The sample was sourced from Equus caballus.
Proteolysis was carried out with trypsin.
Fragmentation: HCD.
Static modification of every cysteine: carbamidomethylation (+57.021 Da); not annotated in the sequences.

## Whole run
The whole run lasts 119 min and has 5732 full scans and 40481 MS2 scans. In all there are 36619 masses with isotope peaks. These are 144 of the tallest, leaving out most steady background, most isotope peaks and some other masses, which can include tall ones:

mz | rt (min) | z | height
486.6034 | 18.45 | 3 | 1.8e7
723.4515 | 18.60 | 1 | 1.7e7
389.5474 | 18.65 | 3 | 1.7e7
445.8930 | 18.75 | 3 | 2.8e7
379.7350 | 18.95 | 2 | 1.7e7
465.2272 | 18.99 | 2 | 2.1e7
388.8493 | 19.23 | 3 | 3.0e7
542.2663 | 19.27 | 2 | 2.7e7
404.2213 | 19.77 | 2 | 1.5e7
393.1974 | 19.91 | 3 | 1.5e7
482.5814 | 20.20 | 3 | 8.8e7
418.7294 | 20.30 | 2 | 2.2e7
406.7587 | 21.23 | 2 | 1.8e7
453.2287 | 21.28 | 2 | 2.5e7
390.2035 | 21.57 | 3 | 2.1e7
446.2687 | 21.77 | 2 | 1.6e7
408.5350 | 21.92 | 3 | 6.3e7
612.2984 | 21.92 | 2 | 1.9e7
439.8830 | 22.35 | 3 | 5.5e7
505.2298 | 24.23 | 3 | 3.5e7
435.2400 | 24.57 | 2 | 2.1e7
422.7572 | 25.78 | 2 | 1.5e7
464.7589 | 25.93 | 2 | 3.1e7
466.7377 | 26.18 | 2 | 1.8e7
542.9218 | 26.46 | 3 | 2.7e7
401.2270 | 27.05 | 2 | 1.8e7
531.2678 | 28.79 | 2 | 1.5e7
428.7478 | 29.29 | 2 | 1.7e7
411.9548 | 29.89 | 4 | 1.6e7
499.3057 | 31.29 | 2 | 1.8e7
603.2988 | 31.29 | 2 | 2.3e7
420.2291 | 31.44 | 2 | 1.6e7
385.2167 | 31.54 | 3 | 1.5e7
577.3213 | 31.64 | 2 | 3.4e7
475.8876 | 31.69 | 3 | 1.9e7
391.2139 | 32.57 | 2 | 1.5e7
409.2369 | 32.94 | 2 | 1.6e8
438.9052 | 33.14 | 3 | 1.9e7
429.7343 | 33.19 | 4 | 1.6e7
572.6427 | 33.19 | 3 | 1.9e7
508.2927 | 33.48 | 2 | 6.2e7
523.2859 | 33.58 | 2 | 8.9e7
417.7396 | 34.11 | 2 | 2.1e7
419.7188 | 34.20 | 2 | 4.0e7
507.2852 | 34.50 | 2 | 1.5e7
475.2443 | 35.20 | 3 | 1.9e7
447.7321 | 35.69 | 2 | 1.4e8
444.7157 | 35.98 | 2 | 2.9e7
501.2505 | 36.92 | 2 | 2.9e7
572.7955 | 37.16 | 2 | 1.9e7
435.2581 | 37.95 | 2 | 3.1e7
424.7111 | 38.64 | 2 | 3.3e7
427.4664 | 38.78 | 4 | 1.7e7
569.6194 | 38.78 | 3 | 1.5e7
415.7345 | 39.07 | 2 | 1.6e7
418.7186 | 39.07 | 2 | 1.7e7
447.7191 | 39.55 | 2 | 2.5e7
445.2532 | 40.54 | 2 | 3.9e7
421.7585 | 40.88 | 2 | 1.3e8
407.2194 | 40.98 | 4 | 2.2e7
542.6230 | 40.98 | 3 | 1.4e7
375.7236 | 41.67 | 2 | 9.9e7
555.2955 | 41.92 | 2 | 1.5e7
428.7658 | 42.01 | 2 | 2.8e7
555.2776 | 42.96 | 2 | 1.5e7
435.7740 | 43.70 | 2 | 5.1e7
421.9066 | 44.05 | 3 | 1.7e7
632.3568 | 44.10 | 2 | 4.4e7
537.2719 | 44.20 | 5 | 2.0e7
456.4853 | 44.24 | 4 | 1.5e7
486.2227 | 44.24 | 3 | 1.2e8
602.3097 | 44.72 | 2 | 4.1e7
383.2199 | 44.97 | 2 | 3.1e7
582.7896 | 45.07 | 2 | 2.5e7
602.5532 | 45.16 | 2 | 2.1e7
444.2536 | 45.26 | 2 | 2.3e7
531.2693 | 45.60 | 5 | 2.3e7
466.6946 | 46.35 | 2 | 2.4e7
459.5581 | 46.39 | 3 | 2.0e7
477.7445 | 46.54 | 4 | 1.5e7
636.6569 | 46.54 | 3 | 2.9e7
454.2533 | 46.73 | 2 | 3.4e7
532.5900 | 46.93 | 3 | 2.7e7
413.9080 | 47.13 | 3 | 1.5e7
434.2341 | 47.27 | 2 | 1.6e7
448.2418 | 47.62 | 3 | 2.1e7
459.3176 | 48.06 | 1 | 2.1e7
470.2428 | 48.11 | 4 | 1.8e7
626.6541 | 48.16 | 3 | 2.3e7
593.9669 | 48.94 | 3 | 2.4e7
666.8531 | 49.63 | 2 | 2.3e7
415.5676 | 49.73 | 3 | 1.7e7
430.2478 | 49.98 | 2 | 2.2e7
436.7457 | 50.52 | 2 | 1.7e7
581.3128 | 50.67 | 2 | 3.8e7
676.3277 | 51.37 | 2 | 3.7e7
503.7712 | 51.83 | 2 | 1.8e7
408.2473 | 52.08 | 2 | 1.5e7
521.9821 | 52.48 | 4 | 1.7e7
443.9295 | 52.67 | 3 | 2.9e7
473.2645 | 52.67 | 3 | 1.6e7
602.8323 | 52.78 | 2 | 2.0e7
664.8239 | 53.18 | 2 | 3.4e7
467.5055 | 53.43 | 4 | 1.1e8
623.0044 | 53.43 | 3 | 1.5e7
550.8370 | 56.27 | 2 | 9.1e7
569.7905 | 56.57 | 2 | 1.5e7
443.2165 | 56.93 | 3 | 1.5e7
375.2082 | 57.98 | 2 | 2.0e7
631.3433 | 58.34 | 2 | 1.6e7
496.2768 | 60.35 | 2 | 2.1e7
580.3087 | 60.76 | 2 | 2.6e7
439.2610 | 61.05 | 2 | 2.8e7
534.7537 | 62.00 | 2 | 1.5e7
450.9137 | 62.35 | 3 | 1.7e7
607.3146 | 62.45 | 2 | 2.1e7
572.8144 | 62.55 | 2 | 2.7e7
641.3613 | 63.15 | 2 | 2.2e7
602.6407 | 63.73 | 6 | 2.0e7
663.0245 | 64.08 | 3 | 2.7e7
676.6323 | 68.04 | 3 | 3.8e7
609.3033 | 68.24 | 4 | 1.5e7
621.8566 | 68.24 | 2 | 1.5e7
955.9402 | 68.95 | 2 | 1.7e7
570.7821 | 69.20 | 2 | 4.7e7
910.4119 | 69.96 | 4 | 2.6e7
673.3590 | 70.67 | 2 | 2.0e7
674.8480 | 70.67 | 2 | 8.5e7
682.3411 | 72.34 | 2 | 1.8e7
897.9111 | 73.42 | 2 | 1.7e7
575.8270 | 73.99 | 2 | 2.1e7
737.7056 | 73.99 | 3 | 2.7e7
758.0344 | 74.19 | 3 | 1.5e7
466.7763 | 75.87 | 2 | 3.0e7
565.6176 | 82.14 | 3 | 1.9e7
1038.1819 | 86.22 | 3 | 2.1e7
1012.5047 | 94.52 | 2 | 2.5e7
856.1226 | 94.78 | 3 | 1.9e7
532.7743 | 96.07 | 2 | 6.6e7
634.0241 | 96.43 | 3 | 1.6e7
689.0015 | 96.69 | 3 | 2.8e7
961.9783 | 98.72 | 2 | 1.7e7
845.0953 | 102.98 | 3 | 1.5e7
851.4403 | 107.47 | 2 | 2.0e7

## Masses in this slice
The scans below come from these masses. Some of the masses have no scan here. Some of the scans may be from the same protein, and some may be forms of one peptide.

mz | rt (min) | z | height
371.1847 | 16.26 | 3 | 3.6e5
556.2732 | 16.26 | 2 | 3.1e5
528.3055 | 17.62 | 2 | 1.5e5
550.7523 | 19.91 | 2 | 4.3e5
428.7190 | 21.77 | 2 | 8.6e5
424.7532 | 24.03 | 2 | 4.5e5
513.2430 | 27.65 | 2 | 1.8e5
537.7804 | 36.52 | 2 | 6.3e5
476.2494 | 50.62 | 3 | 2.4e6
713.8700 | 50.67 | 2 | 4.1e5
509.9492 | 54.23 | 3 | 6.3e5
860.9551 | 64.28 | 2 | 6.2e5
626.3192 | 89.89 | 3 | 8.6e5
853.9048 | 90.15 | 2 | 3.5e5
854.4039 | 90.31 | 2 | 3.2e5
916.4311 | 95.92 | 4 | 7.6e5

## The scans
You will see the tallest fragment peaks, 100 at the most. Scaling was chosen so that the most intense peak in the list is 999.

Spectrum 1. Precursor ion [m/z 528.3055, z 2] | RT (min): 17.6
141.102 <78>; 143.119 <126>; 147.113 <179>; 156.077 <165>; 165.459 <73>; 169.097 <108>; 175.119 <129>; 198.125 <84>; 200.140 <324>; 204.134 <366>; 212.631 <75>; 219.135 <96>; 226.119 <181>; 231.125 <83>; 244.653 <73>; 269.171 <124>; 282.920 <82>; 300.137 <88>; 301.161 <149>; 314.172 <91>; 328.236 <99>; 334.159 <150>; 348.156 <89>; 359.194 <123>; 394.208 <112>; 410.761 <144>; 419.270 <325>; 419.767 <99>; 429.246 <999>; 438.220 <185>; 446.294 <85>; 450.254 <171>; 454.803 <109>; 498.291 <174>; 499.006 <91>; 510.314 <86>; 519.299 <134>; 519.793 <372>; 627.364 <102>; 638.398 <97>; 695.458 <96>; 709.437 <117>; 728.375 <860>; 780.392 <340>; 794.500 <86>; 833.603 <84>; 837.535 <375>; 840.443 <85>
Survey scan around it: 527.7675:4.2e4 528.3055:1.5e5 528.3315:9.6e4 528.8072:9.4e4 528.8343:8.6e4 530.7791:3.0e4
ID: KAKPAMPQGK
Confidence: 0.95
Not ruled out: n/a
Source protein: a variant or close relative of ATP-citrate synthase (ACLY, A0A3Q2KUC2)
Peaks accounted for: y4 (429.246); y7 (728.375); p-NH3++ (519.793); y2 (204.134); b2 (200.140); int(PQ) (226.119); y1 (147.113); p-H2O++ (519.299); int(PA) (169.097); b6 (627.364); b3 (328.236); int(PAM) (300.137); int(PQ-CO) (198.125); int(PA-CO) (141.102)

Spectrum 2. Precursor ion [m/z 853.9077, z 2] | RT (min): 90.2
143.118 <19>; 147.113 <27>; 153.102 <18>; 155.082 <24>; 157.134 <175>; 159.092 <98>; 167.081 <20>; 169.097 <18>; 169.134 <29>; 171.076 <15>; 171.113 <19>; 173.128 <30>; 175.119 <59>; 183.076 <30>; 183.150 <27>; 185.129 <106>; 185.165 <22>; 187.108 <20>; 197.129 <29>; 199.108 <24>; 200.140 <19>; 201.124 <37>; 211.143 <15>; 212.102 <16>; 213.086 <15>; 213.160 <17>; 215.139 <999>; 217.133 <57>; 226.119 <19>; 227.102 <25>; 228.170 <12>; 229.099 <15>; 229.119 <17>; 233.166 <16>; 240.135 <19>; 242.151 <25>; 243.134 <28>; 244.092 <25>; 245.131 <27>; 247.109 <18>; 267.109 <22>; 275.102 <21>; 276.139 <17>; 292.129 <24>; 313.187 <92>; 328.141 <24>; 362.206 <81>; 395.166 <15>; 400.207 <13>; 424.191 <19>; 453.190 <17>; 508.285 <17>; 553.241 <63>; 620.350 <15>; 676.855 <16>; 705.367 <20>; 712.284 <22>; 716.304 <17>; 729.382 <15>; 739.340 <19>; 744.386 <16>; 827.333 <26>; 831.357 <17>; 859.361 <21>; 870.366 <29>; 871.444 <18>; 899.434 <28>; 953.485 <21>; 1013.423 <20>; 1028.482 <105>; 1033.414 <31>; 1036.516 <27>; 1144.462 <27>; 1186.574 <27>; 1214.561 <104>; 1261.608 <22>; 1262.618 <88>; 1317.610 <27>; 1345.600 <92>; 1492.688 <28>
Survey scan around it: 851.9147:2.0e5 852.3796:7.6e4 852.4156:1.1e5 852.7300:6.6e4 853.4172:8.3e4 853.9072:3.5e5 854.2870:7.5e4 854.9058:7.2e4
ID: AIQYGTGAHEWMFPV
Confidence: 0.95
Not ruled out: n/a
Source protein: Branched-chain-amino-acid aminotransferase (BCAT2, A0A9L0TSN4)
Peaks accounted for: y2 (215.139); a2 (157.134); b2 (185.129); b10 (1028.482); b11 (1214.561); imm(W) (159.092); b3 (313.187); b12 (1345.600); y3 (362.206); int(FP-CO) (217.133); y2-H2O (197.129); b9 (899.434); int(FP) (245.131); a12 (1317.610); int(IQ) (242.151); int(QY) (292.129); int(HE) (267.109); a9 (871.444); int(HEW) (453.190); int(GAHE) (395.166)

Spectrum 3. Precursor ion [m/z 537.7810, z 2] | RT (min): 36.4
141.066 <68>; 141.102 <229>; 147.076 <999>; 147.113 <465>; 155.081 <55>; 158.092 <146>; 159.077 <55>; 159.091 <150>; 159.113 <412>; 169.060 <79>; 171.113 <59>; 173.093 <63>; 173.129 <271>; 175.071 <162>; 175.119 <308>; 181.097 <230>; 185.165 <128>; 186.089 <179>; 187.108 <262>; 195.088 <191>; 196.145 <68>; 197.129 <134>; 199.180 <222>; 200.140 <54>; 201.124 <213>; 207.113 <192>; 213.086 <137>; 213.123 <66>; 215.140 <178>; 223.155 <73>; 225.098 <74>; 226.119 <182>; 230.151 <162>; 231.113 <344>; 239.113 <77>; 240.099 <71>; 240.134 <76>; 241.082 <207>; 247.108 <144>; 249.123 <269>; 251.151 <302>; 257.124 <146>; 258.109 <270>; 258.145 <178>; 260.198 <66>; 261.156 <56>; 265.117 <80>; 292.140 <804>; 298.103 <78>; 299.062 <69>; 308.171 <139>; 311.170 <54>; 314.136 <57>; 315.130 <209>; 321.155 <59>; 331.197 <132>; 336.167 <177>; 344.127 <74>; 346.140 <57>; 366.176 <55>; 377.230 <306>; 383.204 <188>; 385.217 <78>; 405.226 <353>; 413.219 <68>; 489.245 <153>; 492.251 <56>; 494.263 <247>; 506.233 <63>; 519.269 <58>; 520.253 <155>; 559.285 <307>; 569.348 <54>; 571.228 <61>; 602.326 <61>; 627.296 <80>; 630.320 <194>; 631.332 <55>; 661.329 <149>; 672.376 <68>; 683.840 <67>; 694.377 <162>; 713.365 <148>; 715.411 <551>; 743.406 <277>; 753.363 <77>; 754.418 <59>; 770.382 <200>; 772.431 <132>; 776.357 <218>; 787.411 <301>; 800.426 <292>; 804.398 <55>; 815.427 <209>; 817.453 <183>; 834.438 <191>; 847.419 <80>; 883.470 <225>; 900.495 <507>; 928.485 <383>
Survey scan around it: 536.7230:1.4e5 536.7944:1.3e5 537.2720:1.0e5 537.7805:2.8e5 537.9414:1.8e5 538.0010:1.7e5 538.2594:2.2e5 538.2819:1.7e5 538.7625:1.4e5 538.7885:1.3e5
ID: SSLDRALGQQ
Confidence: 0.99
Not ruled out: n/a
Source protein: Isocitrate dehydrogenase [NADP] (IDH2, A0A5F5PUT8)
Peaks accounted for: y1 (147.076); a7 (715.411); y8 (900.495); b9 (928.485); b5 (559.285); y7 (787.411); b8 (800.426); b7 (743.406); y2-NH3 (258.109); y9++ (494.263); y8-NH3 (883.470); y3-NH3 (315.130); y7-NH3 (770.382); b6 (630.320); b2 (175.071); y2-H2O (257.124); a8 (772.431); int(LDR) (385.217); y6 (672.376); a6 (602.326)

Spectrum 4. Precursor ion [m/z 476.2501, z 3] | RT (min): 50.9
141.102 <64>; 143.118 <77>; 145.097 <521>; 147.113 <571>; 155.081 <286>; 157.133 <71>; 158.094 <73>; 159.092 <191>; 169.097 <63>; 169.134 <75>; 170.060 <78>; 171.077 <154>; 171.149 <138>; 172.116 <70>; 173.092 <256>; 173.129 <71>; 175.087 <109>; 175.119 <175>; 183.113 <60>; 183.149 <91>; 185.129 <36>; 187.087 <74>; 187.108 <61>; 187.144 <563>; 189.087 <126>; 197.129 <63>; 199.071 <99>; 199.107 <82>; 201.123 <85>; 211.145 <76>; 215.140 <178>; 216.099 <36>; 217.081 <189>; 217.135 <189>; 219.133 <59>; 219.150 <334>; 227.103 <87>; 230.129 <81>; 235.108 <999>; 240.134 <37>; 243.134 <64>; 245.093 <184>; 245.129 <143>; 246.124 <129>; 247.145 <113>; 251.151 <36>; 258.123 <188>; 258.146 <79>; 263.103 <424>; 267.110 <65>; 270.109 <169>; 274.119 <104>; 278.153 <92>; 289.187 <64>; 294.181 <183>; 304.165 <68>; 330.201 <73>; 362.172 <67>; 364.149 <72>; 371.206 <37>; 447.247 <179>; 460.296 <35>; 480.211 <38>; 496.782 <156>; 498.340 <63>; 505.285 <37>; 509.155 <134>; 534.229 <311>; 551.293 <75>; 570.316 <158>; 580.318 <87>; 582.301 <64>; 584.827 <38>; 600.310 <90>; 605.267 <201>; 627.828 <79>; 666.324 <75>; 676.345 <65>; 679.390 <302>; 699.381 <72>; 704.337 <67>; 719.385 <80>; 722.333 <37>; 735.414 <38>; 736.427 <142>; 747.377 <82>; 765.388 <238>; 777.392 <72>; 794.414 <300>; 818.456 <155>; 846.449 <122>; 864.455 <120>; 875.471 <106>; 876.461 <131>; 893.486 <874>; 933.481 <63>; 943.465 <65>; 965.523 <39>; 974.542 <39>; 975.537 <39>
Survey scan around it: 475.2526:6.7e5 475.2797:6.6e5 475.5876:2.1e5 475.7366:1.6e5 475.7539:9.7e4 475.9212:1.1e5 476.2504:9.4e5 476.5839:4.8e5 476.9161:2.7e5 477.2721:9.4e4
ID: ATDFVVDRAGTFK
Confidence: 0.99
Not ruled out: n/a
Source protein: Isocitrate dehydrogenase [NADP] (IDH2, A0A5F5PUT8)
Peaks accounted for: y8 (893.486); y1 (147.113); a2 (145.097); y6 (679.390); y7 (794.414); b2-H2O (155.081); b2 (173.092); y2 (294.181); y8++ (447.247); b3-H2O (270.109); y10++ (570.316); y9++ (496.782); y8-NH3 (876.461); y8-H2O (875.471); y11++ (627.828); y7-NH3 (777.392); int(TDF) (364.149); int(DFV) (362.172); y9-NH3 (975.537); y9-H2O (974.542); int(VDR) (371.206)

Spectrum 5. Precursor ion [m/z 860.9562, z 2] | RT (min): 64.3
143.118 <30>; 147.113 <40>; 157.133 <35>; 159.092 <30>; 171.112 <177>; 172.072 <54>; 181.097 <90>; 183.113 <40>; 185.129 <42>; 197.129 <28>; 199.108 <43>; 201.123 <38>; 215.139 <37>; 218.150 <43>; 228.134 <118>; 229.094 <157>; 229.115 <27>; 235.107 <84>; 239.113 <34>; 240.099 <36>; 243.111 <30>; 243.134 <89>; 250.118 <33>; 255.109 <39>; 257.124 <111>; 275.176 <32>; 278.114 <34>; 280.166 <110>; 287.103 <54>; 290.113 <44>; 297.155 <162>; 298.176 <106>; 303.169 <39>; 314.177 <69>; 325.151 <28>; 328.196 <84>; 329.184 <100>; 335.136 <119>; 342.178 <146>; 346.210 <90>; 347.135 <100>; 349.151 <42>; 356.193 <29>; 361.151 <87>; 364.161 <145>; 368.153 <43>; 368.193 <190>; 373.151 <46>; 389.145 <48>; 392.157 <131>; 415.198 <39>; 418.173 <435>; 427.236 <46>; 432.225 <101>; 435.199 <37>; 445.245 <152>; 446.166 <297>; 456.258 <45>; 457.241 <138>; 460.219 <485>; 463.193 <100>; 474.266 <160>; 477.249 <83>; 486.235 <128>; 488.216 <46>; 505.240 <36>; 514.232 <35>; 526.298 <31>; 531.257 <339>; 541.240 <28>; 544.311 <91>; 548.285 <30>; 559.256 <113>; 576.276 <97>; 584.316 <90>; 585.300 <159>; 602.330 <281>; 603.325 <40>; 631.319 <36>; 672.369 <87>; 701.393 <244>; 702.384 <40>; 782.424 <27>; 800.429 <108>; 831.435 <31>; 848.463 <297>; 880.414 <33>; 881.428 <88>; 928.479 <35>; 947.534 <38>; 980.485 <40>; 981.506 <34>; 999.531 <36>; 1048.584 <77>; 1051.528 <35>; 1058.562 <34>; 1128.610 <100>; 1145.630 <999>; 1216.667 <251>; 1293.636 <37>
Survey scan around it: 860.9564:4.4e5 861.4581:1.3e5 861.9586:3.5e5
ID: LGGNYAPTVFVQQQAK
Confidence: 0.99
Not ruled out: n/a
Source protein: Branched-chain-amino-acid aminotransferase (BCAT2, A0A9L0TSN4)
Peaks accounted for: y10 (1145.630); y7 (848.463); y5 (602.330); y11 (1216.667); y6 (701.393); b2 (171.112); y4 (474.266); y5-NH3 (585.300); int(GGN) (229.094); int(PTVF) (445.245); b4 (342.178); y4-NH3 (457.241); int(GGNY) (392.157); int(GNY) (335.136); b3 (228.134); b6-NH3 (559.256); int(PTV-H2O) (280.166); int(PTV) (298.176); y3-NH3 (329.184); y10-NH3 (1128.610); b6 (576.276); int(PTVFV) (544.311); y3 (346.210); int(PTVFVQ) (672.369); y3-H2O (328.196); a5 (477.249); y9 (1048.584); b5-NH3 (488.216); y4-H2O (456.258); y2 (218.150); int(NYA) (349.151); y1 (147.113); y8 (947.534); y2-NH3 (201.123); b5 (505.240); y7-NH3 (831.435); a6 (548.285); a2 (143.118); int(VQQ) (356.193); b4-NH3 (325.151)

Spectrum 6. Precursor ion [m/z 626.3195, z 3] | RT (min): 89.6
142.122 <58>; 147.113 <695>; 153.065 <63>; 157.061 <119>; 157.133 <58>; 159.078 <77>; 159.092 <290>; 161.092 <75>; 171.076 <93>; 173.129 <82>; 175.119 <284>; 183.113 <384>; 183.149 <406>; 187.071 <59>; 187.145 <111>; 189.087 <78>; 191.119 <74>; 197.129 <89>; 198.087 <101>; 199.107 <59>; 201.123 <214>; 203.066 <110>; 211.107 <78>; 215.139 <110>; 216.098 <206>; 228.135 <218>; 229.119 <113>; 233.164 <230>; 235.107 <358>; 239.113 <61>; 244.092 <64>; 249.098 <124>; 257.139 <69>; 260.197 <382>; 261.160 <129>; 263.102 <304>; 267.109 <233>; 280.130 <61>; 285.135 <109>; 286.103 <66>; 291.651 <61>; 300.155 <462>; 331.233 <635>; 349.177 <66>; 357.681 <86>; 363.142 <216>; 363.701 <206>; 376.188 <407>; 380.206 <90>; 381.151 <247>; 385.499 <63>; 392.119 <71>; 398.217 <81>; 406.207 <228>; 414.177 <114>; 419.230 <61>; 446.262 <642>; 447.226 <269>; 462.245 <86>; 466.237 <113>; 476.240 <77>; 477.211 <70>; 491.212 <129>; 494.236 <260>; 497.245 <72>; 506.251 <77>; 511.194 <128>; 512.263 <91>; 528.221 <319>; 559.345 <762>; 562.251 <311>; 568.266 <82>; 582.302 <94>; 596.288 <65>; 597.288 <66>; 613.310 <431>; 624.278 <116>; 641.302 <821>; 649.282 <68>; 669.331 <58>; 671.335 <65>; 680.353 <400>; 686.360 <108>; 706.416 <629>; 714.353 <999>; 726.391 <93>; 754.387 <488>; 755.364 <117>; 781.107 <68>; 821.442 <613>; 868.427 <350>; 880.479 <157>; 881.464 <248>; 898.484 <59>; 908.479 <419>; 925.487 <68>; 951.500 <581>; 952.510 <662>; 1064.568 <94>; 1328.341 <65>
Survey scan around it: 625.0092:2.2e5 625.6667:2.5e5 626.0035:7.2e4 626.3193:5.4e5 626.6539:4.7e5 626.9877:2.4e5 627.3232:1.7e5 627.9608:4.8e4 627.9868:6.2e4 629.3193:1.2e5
ID: LNEHFLNTSDFLDAIK
Confidence: 0.99
Not ruled out: n/a
Source protein: Isocitrate dehydrogenase [NADP] (IDH2, A0A5F5PUT8)
Peaks accounted for: b5 (641.302); y5 (559.345); y1 (147.113); y4 (446.262); y3 (331.233); y6 (706.416); y7 (821.442); b6 (754.387); int(LDA) (300.155); a5 (613.310); y8 (908.479); int(DFL) (376.188); y2 (260.197); b7 (868.427); int(NEHF) (528.221); int(FLDA) (447.226); b4 (494.236); int(NEH) (381.151); b2 (228.135); int(NEH-H2O) (363.142); int(DFLD) (491.212); b5-NH3 (624.278); int(EHF) (414.177); a4 (466.237); a6 (726.391); int(HFLN) (512.263); int(HFL) (398.217); b2-NH3 (211.107); b8-H2O++ (476.240); b4-NH3 (477.211); b4-NH3++ (239.113)

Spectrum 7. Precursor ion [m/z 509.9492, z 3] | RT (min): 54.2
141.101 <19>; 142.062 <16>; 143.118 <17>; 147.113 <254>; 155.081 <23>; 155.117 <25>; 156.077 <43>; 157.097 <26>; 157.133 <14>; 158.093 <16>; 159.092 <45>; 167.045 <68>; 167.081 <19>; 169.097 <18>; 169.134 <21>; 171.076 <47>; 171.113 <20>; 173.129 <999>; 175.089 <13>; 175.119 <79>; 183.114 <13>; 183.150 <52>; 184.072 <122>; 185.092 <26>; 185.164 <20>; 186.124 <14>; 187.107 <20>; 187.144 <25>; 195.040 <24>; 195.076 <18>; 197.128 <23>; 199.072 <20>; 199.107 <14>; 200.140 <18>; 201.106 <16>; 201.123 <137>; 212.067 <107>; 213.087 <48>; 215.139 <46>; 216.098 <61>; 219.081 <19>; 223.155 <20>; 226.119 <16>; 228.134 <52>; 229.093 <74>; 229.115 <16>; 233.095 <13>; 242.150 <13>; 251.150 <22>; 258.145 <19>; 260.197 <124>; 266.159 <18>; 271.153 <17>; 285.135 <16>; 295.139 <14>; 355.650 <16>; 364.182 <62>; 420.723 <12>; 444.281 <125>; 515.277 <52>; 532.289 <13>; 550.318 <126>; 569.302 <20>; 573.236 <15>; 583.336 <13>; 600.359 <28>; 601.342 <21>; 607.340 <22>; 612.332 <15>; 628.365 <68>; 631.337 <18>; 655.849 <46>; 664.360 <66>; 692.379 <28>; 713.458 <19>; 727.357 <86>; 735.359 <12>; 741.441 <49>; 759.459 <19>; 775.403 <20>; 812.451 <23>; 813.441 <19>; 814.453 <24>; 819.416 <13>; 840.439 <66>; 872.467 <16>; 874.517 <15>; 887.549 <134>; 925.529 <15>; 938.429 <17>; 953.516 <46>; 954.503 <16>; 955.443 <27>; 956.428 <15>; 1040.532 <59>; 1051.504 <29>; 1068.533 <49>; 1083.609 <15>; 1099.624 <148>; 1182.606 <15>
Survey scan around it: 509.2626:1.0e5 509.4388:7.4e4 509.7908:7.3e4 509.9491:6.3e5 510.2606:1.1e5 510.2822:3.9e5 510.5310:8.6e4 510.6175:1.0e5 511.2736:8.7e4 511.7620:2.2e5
ID: SINNPDMRVQILK
Confidence: 0.99
Not ruled out: n/a
Source protein: ATP-citrate synthase (ACLY, A0A3Q2KUC2)
Peaks accounted for: a2 (173.129); y1 (147.113); y9 (1099.624); b2 (201.123); y7 (887.549); y9++ (550.318); y7++ (444.281); y2 (260.197); int(PDMRVQ) (727.357); int(NN) (229.093); y11++ (664.360); int(MRVQ) (515.277); int(IN) (228.134); int(PD) (213.087); y11-NH3++ (655.849); int(PD-CO) (185.092); y3++ (187.144); y10++ (607.340); int(IN-CO) (200.140); b2-H2O (183.114); int(QI) (242.150)

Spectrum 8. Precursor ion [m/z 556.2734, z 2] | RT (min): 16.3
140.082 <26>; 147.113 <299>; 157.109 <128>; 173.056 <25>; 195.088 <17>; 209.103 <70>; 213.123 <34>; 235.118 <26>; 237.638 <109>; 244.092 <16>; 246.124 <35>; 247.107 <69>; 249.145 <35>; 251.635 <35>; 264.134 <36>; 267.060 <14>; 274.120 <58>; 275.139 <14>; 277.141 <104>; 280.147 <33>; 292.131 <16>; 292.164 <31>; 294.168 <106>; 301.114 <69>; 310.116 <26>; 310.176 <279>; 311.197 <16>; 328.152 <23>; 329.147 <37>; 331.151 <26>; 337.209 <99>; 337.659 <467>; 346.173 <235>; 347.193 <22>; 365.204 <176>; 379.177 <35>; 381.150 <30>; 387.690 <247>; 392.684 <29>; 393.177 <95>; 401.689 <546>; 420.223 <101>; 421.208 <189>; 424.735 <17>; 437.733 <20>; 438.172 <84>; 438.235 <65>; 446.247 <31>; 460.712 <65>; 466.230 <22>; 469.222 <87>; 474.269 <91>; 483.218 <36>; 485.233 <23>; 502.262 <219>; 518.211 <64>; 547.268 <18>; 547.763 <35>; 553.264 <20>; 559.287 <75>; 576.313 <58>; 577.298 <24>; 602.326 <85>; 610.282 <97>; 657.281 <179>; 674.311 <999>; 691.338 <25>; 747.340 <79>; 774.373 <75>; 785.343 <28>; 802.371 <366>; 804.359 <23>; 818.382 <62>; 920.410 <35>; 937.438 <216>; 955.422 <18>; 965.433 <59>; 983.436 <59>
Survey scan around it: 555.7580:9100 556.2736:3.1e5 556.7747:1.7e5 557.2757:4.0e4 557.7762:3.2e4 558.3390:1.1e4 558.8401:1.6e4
ID: RHAHGDQYK
Confidence: 0.99
Not ruled out: n/a
Source protein: Isocitrate dehydrogenase [NADP] (IDH2, A0A5F5PUT8)
Peaks accounted for: b6 (674.311); b7++ (401.689); b6++ (337.659); b7 (802.371); y1 (147.113); y2 (310.176); b4 (502.262); a8 (937.438); y3-NH3 (421.208); b6-NH3 (657.281); b3 (365.204); b2 (294.168); b2-NH3 (277.141); y3-H2O (420.223); a3 (337.209); y5 (610.282); b7-NH3++ (393.177); a4 (474.269); y8-H2O++ (469.222); int(HGDQ) (438.172); y6 (747.340); b5 (559.287); a7 (774.373); int(HA) (209.103); int(GDQ) (301.114); y3 (438.235); y7 (818.382); b8 (965.433); b6-NH3++ (329.147); b8++ (483.218); int(QY-CO) (264.134); p-NH3++ (547.763); b4++ (251.635); b5++ (280.147); y2-H2O (292.164); int(AHGD) (381.150); b7-H2O++ (392.684); b7-NH3 (785.343); int(HGD) (310.116); int(GD) (173.056); b4-NH3 (485.233); b3-H2O (347.193); y4 (553.264); p-H2O++ (547.268); int(HG) (195.088); int(DQ) (244.092); int(QY) (292.131)

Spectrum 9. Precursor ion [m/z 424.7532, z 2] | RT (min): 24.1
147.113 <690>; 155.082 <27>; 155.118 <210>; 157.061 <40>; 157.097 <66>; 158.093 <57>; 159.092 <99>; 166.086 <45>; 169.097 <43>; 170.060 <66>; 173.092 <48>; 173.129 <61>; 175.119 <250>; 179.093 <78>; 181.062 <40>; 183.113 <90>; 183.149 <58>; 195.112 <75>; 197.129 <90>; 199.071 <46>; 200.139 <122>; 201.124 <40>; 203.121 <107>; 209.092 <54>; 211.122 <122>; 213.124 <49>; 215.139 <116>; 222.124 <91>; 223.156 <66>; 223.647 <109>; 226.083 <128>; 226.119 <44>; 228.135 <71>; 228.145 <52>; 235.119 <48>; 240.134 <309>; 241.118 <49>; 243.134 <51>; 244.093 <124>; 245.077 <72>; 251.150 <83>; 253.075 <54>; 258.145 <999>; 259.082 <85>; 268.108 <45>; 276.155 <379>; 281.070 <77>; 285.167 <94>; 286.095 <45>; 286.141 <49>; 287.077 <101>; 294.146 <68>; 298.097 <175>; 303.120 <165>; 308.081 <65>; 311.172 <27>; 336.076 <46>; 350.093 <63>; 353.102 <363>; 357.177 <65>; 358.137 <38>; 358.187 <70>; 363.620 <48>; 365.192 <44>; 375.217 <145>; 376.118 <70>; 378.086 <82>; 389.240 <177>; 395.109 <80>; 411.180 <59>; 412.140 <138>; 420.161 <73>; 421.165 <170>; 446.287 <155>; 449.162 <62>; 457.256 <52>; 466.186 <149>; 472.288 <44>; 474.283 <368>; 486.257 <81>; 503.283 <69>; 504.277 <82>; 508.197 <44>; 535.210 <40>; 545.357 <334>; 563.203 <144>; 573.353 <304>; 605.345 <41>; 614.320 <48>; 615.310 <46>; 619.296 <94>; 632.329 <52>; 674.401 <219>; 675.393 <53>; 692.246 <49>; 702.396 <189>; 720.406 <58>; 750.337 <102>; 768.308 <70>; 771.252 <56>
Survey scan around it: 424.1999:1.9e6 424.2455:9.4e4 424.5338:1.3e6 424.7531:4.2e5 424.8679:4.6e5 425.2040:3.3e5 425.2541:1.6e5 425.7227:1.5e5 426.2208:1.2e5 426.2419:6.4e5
ID: ARFVVEK
Confidence: 0.99
Not ruled out: n/a
Source protein: Prohibitin (PHB1, F6SXD7)
Peaks accounted for: y2-H2O (258.145); y1 (147.113); y2 (276.155); b4 (474.283); a5 (545.357); b5 (573.353); a6 (674.401); b6 (702.396); y6++ (389.240); a4 (446.287); b3 (375.217); b2-NH3 (211.122); b3-NH3 (358.187); b2 (228.145); b4-NH3 (457.256)

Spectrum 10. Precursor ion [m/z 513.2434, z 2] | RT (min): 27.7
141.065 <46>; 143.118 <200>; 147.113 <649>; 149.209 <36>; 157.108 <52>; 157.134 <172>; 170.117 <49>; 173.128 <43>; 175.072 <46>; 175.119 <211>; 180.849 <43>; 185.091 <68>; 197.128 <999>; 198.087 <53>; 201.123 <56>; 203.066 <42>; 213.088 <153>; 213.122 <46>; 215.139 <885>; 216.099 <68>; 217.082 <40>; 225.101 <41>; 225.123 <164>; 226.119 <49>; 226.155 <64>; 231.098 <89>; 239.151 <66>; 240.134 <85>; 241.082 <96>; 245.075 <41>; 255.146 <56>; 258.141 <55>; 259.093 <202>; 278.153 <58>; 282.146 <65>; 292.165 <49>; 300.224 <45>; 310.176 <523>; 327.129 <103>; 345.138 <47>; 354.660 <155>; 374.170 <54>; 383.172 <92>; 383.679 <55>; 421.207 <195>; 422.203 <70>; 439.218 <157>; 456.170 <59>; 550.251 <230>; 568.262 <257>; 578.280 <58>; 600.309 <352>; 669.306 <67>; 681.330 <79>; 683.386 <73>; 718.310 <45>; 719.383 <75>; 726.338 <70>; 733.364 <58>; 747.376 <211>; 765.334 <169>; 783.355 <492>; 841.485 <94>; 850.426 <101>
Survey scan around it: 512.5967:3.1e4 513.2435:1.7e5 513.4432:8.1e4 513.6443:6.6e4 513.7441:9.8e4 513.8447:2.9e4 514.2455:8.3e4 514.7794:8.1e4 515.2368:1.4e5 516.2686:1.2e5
ID: EIGGTEEYK
Confidence: 0.99
Not ruled out: n/a
Source protein: ATP-citrate synthase (ACLY, A0A3Q2KUC2)
Peaks accounted for: a2 (215.139); y1 (147.113); y2 (310.176); y7 (783.355); y4 (568.262); y4-H2O (550.251); int(EE) (259.093); y3-H2O (421.207); y7-H2O (765.334); b2-H2O (225.123); y3 (439.218); y6-H2O++ (354.660); int(TE-H2O) (213.088); int(EE-H2O) (241.082); y7-H2O++ (383.172); int(TE) (231.098); y6 (726.338); int(GGT) (216.099); y5 (669.306); b3-H2O (282.146); int(GGT-H2O) (198.087); y2-H2O (292.165); int(GGTE) (345.138)

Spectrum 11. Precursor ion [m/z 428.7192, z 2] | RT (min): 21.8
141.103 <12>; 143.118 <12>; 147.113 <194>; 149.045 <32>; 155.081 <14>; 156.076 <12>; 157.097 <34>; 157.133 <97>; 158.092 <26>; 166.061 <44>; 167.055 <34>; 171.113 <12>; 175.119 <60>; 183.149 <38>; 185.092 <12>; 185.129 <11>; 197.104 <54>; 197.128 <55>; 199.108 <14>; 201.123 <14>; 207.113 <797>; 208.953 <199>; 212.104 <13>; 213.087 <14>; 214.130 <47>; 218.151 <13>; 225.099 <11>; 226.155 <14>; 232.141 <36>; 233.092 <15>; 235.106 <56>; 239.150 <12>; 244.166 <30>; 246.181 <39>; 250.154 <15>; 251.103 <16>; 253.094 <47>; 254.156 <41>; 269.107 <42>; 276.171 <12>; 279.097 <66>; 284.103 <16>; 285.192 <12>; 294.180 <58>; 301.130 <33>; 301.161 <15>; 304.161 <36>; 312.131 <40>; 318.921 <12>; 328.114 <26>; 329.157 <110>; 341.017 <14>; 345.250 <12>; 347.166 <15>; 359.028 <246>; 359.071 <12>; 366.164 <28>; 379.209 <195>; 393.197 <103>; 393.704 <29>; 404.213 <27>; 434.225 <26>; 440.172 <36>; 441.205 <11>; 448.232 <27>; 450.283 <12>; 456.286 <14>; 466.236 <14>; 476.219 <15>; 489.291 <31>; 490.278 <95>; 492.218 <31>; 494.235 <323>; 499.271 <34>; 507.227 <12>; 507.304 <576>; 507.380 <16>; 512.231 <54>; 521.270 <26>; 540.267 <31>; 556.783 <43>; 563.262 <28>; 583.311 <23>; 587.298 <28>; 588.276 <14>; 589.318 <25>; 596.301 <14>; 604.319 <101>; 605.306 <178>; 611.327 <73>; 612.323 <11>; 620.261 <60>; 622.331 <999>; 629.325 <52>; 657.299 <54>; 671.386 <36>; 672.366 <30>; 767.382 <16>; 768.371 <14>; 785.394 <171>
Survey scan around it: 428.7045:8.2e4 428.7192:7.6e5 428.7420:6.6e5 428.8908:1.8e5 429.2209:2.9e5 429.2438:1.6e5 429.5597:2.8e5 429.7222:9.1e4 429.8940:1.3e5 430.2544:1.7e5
ID: AYDGRFK
Confidence: 0.99
Not ruled out: n/a
Source protein: Isocitrate dehydrogenase [NADP] (IDH2, A0A5F5PUT8)
Peaks accounted for: y5 (622.331); a2 (207.113); y4 (507.304); y1 (147.113); y5-NH3 (605.306); y6 (785.394); int(DGR) (329.157); y6++ (393.197); y5-H2O (604.319); y4-NH3 (490.278); int(YD) (279.097); y2 (294.180); b2 (235.106); int(GR) (214.130); y4++ (254.156); int(YDGR) (492.218); y4-H2O (489.291); b5 (563.262); y6-H2O (767.382); int(YD-CO) (251.103); y6-NH3 (768.371); y2-H2O (276.171); y3 (450.283)

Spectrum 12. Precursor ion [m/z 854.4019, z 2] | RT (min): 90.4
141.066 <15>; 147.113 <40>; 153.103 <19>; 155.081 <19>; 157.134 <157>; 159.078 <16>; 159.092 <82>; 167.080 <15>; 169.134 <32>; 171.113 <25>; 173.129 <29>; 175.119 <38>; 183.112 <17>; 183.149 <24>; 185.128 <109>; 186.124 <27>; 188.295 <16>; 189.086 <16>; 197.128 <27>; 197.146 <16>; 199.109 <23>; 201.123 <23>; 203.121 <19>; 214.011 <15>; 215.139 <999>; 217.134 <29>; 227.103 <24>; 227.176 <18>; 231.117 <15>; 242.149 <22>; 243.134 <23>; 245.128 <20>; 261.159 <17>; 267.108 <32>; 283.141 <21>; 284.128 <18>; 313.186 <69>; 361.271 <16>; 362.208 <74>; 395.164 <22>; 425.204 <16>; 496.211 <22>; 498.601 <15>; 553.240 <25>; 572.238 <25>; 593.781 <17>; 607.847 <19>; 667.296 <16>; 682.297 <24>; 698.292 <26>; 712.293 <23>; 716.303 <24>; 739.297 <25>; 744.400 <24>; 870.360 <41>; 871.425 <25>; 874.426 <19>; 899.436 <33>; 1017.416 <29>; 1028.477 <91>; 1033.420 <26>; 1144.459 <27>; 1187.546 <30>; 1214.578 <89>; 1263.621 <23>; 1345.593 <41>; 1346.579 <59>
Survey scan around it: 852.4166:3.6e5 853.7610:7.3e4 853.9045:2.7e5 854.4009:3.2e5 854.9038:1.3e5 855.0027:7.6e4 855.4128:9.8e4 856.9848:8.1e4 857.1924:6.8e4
ID: AIQYGTGAHEWMFPV at M+1
Confidence: 0.99
Not ruled out: n/a
Source protein: Branched-chain-amino-acid aminotransferase (BCAT2, A0A9L0TSN4)
Peaks accounted for: y2 (215.139); a2 (157.134); b2 (185.128); b10 (1028.477); imm(W) (159.092); y3 (362.208); b3 (313.186); b12 (1345.593); b9 (899.436); int(HE) (267.108); int(FP-CO) (217.134); y2-H2O (197.128); int(IQ) (242.149); int(GAHE) (395.164); int(FP) (245.128); int(GT) (159.078); int(GT-H2O) (141.066)

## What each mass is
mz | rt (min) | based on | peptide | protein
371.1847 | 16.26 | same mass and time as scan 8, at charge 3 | RHAHGDQYK | IDH2
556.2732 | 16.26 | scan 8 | RHAHGDQYK | IDH2
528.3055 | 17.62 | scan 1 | KAKPAMPQGK | a variant or close relative of ACLY
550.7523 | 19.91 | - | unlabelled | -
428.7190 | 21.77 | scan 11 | AYDGRFK | IDH2
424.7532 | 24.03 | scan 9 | ARFVVEK | PHB1
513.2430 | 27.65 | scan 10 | EIGGTEEYK | ACLY
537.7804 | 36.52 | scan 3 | SSLDRALGQQ | IDH2
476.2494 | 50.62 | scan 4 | ATDFVVDRAGTFK | IDH2
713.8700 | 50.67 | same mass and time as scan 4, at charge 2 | ATDFVVDRAGTFK | IDH2
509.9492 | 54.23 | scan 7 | SINNPDMRVQILK | ACLY
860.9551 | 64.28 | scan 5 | LGGNYAPTVFVQQQAK | BCAT2
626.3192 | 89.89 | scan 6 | LNEHFLNTSDFLDAIK | IDH2
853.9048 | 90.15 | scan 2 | AIQYGTGAHEWMFPV | BCAT2
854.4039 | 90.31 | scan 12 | AIQYGTGAHEWMFPV at M+1 | BCAT2
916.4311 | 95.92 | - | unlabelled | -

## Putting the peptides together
- Scans 1, 7 and 10: 3 peptides of ATP-citrate synthase (ACLY, A0A3Q2KUC2) or of its close relatives.
- Scans 2, 5 and 12: 2 peptides of Branched-chain-amino-acid aminotransferase (BCAT2, A0A9L0TSN4). These scans cover residues 290-305 and 438-452 of its 452 residues.
- Scans 3, 4, 6, 8 and 11: 5 peptides of Isocitrate dehydrogenase [NADP] (IDH2, A0A5F5PUT8). These scans cover residues 192-213, 277-283 and 447-472 of its 472 residues.